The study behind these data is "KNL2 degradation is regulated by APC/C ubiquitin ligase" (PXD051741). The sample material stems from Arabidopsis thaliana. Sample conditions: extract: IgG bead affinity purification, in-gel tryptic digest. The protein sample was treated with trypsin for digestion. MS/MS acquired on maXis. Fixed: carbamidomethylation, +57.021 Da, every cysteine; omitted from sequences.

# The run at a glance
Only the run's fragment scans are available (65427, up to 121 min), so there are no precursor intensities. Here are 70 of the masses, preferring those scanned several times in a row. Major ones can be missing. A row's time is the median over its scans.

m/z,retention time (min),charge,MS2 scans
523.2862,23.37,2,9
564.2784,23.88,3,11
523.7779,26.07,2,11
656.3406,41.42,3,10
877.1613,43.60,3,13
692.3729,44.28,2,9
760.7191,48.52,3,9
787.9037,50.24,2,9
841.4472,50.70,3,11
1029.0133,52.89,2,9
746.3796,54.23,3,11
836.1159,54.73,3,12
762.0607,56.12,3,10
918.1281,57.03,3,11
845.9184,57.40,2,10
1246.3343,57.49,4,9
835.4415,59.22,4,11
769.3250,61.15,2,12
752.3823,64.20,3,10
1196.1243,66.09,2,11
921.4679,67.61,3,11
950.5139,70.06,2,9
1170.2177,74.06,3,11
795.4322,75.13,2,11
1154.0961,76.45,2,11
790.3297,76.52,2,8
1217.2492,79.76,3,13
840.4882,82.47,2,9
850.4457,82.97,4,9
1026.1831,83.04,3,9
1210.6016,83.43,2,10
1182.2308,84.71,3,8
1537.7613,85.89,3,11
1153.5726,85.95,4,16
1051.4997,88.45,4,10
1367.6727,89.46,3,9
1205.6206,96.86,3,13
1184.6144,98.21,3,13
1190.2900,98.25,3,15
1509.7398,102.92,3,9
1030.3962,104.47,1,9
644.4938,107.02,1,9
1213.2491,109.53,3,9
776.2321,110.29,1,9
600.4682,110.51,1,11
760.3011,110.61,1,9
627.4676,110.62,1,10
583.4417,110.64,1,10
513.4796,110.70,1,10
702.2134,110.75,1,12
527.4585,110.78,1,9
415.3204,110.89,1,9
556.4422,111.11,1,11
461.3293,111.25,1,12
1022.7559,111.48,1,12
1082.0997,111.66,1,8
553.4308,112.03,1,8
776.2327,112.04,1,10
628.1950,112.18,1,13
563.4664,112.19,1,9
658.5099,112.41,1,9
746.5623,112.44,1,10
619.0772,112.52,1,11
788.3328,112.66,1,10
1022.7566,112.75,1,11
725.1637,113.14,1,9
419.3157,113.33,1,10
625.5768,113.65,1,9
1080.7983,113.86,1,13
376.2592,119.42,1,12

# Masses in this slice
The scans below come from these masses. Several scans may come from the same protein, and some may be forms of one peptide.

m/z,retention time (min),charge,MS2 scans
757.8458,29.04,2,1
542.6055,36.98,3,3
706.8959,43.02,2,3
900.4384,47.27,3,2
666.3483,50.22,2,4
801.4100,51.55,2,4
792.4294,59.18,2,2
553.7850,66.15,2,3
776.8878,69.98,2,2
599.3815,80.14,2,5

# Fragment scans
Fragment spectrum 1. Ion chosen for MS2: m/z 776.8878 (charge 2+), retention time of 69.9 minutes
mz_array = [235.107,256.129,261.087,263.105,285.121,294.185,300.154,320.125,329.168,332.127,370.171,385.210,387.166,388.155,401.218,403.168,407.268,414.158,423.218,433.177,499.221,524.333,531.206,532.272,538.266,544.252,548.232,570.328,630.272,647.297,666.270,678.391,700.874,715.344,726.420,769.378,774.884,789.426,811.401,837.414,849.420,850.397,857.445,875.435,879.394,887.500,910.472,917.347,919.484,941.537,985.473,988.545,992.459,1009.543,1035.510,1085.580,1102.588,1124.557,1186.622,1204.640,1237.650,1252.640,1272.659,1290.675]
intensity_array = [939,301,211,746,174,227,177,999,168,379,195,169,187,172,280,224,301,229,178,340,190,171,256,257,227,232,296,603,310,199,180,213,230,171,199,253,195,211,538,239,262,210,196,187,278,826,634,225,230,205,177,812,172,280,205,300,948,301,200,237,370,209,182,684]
Interpretation: DFSTNTGFIYLFK
Est. probability: 99%
Source protein: Uncharacterized protein (C24_LOCUS13339, A0A5S9XE43)
Explained peaks: 1102.588 is y9, 235.107 is a2, 887.500 is y7, 988.545 is y8, 263.105 is b2, 1290.675 is y11, 570.328 is y4, 332.127 is b3-H2O, 433.177 is b4-H2O, 407.268 is y3, 1085.580 is y9-NH3, 294.185 is y2, 1186.622 is y10-NH3, 1272.659 is y11-H2O, 666.270 is b6

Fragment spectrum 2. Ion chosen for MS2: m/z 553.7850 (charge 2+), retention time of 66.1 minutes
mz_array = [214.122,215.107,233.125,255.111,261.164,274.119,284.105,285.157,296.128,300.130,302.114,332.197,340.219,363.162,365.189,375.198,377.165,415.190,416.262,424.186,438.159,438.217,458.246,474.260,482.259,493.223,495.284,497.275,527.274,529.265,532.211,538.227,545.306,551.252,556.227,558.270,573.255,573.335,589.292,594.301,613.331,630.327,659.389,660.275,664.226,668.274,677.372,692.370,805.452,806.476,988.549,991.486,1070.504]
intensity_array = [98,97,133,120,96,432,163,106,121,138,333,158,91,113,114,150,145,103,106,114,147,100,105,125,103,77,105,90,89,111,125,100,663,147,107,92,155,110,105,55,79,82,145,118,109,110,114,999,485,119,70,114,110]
Interpretation: DWLFALEGR
Est. probability: 99%
Source protein: Uncharacterized protein (C24_LOCUS13339, A0A5S9XE43)
Explained peaks: 692.370 is y6, 545.306 is y5, 805.452 is y7, 274.119 is a2, 302.114 is b2, 284.105 is b2-H2O, 332.197 is internal LFA, 474.260 is y4, 415.190 is b3

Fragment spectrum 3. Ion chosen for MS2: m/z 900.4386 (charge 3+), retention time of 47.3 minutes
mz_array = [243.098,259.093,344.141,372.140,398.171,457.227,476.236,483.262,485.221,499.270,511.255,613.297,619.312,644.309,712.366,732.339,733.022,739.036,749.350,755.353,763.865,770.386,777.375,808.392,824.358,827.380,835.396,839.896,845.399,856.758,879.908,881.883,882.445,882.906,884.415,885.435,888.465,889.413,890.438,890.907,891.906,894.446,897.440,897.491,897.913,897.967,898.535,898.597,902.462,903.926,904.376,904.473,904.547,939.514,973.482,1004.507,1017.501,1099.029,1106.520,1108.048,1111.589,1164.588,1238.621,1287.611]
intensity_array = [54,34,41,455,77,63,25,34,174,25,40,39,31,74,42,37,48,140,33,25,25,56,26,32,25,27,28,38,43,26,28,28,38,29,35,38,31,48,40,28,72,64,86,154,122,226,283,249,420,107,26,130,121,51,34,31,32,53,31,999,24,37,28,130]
Interpretation: (+42.01)-AEEIPATASFTPYVHSQTLTSHNR
Est. probability: 90%
Source protein: COMPASS-like H3K4 histone methylase component WDR5A (WDR5A, Q9M2Z2)
Explained peaks: 1108.048 is y20 2+, 372.140 is b3, 485.221 is b4, 894.446 is y15 2+, 457.227 is a4, 770.386 is y13 2+, 243.098 is b2, 344.141 is a3, 885.435 is y15-H2O 2+, 1164.588 is y21 2+, 973.482 is y17 2+

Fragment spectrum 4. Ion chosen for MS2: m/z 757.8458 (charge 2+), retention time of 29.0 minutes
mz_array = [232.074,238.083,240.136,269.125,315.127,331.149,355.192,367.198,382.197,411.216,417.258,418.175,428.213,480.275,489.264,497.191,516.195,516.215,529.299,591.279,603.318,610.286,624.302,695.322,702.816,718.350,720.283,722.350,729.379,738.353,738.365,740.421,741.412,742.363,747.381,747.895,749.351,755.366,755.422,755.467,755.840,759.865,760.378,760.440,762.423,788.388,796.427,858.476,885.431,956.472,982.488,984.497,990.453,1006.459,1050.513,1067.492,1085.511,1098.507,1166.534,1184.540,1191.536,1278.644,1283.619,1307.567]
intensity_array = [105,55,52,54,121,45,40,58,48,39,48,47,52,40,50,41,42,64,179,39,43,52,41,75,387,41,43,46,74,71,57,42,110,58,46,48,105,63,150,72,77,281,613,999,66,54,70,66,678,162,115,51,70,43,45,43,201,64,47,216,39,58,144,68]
Interpretation: ACVSDGESANYLTK
Est. probability: 90%
Source protein: Uncharacterized protein (C24_LOCUS13339, A0A5S9XE43)
Explained peaks: 1184.540 is y11, 1283.619 is y12, 982.488 is y9, 232.074 is b2, 796.427 is y7, 418.175 is b4, 1166.534 is y11-H2O, 331.149 is b3
Looks chimeric with: ENAIEAPPSDVQDK/2 at m/z 756.86, with 428.213 is b4, 885.431 is y8, 956.472 is y9, 1085.511 is y10

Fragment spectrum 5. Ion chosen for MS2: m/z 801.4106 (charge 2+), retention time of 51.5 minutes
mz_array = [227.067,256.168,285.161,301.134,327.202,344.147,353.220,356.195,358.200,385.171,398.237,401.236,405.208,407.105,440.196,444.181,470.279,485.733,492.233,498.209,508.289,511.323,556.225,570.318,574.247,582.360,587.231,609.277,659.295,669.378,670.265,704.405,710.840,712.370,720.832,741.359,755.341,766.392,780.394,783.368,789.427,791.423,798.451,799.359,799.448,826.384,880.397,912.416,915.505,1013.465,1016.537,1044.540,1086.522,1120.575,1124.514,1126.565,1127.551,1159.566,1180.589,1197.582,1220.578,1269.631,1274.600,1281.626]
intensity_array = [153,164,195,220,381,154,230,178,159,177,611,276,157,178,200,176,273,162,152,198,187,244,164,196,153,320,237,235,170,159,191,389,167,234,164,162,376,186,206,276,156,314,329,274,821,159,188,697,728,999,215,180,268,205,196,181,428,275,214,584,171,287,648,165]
Interpretation: TLIDDENPPVSFVR
Est. probability: 99%
Source protein: COMPASS-like H3K4 histone methylase component WDR5A (WDR5A, Q9M2Z2)
Explained peaks: 915.505 is y8, 1274.600 is y11, 704.405 is y6, 401.236 is y7 2+, 1159.566 is y10, 880.397 is b8-H2O, 508.289 is y4, 1044.540 is y9

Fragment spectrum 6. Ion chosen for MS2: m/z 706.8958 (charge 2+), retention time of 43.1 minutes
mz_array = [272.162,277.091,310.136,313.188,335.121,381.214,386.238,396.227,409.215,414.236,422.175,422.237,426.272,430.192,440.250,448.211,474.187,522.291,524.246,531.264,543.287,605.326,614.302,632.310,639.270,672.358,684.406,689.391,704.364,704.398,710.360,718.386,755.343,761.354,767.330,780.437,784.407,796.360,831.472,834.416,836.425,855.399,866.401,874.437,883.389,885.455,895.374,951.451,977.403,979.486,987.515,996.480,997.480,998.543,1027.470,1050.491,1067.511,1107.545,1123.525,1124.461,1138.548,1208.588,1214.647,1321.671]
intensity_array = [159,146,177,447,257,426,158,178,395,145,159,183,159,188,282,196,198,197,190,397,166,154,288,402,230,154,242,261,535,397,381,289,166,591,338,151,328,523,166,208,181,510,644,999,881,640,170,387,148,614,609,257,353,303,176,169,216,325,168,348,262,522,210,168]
Interpretation: VVNLLLETGGGANR
Est. probability: 99%
Source protein: Uncharacterized protein (C24_LOCUS13339, A0A5S9XE43)
Explained peaks: 874.437 is y9, 987.515 is y10, 761.354 is y8, 313.188 is b3, 632.310 is y7, 531.264 is y6, 614.302 is y7-H2O, 1214.647 is y12, 426.272 is b4

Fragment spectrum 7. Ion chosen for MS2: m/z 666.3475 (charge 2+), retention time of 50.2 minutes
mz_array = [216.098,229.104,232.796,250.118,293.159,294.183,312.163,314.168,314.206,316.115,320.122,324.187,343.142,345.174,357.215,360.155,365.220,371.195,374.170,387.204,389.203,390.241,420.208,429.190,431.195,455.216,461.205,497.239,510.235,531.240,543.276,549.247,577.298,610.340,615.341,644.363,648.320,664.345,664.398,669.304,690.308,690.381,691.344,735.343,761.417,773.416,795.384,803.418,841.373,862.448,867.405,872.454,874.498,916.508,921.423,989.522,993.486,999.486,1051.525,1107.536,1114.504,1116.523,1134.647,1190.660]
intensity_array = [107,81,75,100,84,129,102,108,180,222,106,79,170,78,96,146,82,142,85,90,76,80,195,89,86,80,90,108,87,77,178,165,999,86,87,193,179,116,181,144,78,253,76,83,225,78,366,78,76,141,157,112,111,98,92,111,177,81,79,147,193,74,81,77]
Interpretation: AAAEDLAIPDFAK
Est. probability: 99%
Source protein: Uncharacterized protein (C24_LOCUS13339, A0A5S9XE43)
Explained peaks: 577.298 is y5, 690.381 is y6, 761.417 is y7, 316.115 is internal AED, 360.155 is internal PDF, 874.498 is y8, 989.522 is y9, 431.195 is internal PDFA, 365.220 is y3

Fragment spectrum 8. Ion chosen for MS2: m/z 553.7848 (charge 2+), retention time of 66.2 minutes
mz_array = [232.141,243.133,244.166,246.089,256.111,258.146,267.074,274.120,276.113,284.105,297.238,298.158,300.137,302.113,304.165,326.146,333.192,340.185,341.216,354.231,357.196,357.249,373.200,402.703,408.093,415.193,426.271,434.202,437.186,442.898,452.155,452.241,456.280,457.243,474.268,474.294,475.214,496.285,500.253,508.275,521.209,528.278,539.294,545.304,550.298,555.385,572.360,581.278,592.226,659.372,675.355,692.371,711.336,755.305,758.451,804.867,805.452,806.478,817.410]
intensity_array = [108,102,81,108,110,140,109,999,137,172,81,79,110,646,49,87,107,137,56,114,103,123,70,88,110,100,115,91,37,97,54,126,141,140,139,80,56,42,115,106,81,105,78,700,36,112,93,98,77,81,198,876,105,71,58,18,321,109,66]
Same precursor as scan 2 and at about the same time. Shared peaks include that scan's b2, b3, y4, y5, y6 and y7.
Interpretation: DWLFALEGR
Est. probability: 99%
Source protein: Uncharacterized protein (C24_LOCUS13339, A0A5S9XE43)
Explained peaks: 274.120 is a2, 692.371 is y6, 545.304 is y5, 302.113 is b2, 805.452 is y7, 675.355 is y6-NH3, 284.105 is b2-H2O, 457.243 is y4-NH3, 474.268 is y4, 232.141 is y2, 528.278 is y5-NH3, 243.133 is internal LE, 415.193 is b3

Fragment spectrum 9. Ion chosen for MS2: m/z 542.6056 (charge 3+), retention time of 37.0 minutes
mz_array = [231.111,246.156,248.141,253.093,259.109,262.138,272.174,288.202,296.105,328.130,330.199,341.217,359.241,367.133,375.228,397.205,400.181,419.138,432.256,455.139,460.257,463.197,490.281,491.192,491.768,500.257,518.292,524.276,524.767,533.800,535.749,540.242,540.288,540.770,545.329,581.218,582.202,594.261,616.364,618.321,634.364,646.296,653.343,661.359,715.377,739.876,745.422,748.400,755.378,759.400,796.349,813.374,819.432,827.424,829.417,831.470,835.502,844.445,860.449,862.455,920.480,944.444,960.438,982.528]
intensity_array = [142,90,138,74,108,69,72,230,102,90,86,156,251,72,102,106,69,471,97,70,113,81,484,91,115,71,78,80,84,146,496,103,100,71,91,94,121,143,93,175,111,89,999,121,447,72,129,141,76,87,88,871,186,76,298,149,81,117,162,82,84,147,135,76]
Interpretation: FGILNHDGGPGEGLSR
Est. probability: 90%
Source protein: Uncharacterized protein (C24_LOCUS13339, A0A5S9XE43)
Explained peaks: 715.377 is y7, 829.417 is y9, 618.321 is y6, 944.444 is y10, 375.228 is y3, 432.256 is y4, 646.296 is y13-NH3 2+, 755.378 is y8-NH3, 739.876 is y15 2+

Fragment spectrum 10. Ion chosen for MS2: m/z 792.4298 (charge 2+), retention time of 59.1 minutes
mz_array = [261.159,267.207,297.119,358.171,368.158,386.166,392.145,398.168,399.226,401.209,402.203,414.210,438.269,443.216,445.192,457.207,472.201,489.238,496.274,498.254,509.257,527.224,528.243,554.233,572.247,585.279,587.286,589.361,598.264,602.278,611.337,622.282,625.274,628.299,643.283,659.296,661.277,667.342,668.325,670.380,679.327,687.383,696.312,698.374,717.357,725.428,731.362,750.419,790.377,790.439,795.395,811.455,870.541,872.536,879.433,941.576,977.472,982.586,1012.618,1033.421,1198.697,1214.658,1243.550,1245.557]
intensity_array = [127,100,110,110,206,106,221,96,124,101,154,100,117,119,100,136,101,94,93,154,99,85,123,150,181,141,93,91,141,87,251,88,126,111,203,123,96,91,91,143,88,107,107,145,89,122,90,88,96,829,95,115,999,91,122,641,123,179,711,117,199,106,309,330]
Interpretation: EGGAAWAAPLASITIR
Est. probability: 90%
Source protein: Uncharacterized protein (C24_LOCUS13339, A0A5S9XE43)
Explained peaks: 870.541 is y8, 1012.618 is y10, 941.576 is y9, 368.158 is b5-H2O, 643.283 is b7, 1198.697 is y11, 572.247 is b6, 554.233 is b6-H2O, 625.274 is b7-H2O, 358.171 is a5, 297.119 is b4-H2O, 696.312 is b8-H2O, 386.166 is b5, 589.361 is y5

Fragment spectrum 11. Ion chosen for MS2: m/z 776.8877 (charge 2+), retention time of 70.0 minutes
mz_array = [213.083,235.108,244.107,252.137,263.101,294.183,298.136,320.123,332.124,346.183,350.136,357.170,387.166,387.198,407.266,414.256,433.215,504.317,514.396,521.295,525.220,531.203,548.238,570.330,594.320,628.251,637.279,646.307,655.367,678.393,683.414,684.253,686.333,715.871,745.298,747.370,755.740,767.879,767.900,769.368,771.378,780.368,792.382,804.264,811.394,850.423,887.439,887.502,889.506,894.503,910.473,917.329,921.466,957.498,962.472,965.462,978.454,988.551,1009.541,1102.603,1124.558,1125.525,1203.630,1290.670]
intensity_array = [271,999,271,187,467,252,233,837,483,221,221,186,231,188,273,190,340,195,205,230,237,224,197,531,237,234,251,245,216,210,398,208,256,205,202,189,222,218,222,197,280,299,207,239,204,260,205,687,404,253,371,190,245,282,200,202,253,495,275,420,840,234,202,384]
The same precursor as scan 1 and at about the same time. The peaks in common include that scan's b2, y2, y3, y4, y7, y8, y9 and y11.
Interpretation: DFSTNTGFIYLFK
Est. probability: 99%
Source protein: Uncharacterized protein (C24_LOCUS13339, A0A5S9XE43)
Explained peaks: 235.108 is a2, 887.502 is y7, 570.330 is y4, 988.551 is y8, 332.124 is b3-H2O, 263.101 is b2, 1102.603 is y9, 683.414 is y5, 1290.670 is y11, 407.266 is y3, 294.183 is y2, 350.136 is b3, 767.879 is precursor-H2O 2+, 1203.630 is y10

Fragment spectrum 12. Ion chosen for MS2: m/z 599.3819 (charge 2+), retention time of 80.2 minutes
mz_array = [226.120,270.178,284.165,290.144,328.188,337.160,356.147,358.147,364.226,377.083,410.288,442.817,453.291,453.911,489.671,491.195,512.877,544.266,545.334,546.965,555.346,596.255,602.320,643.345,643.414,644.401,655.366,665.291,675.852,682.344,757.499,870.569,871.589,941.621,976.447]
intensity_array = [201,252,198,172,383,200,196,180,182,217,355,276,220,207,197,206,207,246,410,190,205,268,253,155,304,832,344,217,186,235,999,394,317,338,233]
Interpretation: VIDIIDIRIK
Est. probability: 55%
Close rivals: another sequence or form, probability 45%
Source protein: Wall-associated receptor kinase-like 5 (WAKL5, Q9S9M1) (or a close relative), if the peptide is right
Explained peaks: 757.499 is y6, 644.401 is y5, 870.569 is y7, 328.188 is b3

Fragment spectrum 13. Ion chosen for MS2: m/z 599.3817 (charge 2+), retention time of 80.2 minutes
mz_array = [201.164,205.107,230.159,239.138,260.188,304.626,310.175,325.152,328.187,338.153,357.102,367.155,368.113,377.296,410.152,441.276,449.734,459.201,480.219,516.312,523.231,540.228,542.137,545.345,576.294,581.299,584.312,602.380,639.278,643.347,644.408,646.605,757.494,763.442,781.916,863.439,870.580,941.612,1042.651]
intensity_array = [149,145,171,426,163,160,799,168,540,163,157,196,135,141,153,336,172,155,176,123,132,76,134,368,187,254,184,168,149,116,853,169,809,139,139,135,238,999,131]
Interpretation: VIDIIDIRIK
Est. probability: 40%
Close rivals: another sequence or form, probability 60%
Source protein: Wall-associated receptor kinase-like 5 (WAKL5, Q9S9M1) (or a close relative), if the peptide is right
Explained peaks: 644.408 is y5, 757.494 is y6, 310.175 is b3-H2O, 328.187 is b3, 441.276 is b4, 870.580 is y7

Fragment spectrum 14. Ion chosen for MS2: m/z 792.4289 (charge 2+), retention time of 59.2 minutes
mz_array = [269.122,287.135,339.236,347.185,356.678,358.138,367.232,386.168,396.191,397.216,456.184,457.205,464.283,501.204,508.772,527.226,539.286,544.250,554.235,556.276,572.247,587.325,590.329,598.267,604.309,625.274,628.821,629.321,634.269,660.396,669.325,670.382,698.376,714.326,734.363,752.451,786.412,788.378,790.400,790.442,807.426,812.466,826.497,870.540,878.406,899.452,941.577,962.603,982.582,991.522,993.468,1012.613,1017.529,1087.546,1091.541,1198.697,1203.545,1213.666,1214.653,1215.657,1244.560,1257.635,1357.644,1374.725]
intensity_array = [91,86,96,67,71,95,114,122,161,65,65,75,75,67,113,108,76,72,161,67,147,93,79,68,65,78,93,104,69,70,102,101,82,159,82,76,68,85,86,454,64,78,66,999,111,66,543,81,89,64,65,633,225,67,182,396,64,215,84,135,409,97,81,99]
Same precursor as scan 10 and at about the same time. The peaks in common include scan 10's b5, b6, y8, y9, y10 and y11.
Interpretation: EGGAAWAAPLASITIR
Est. probability: 90%
Source protein: Uncharacterized protein (C24_LOCUS13339, A0A5S9XE43)
Explained peaks: 870.540 is y8, 1012.613 is y10, 941.577 is y9, 1198.697 is y11, 554.235 is b6-H2O, 714.326 is b8, 572.247 is b6, 386.168 is b5, 625.274 is b7-H2O, 544.250 is a6, 660.396 is y6

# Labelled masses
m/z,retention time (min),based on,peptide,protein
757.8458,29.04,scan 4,ACVSDGESANYLTK,Uncharacterized protein (A0A5S9XE43)
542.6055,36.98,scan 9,FGILNHDGGPGEGLSR,Uncharacterized protein (A0A5S9XE43)
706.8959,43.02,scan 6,VVNLLLETGGGANR,Uncharacterized protein (A0A5S9XE43)
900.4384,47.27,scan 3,(+42.01)-AEEIPATASFTPYVHSQTLTSHNR,WDR5A
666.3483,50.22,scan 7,AAAEDLAIPDFAK,Uncharacterized protein (A0A5S9XE43)
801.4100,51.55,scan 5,TLIDDENPPVSFVR,WDR5A
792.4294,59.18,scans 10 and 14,EGGAAWAAPLASITIR,Uncharacterized protein (A0A5S9XE43)
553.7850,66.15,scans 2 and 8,DWLFALEGR,Uncharacterized protein (A0A5S9XE43)
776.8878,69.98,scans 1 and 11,DFSTNTGFIYLFK,Uncharacterized protein (A0A5S9XE43)
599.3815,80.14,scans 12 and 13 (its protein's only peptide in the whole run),VIDIIDIRIK (uncertain),"WAKL5 (or a close relative), if the peptide is right (rests on one peptide)"

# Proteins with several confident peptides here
- Scans 1, 2, 4, 6, 7, 8, 9, 10, 11 and 14: 7 peptides of Uncharacterized protein (C24_LOCUS13339, A0A5S9XE43). These scans cover residues 133-162, 183-195, 349-362, 388-400, 846-861 and 914-922 of its 1199 residues.
- Scans 3 and 5: 2 peptides of COMPASS-like H3K4 histone methylase component WDR5A (WDR5A, Q9M2Z2). These scans cover residues 2-25 and 192-205 of its 317 residues.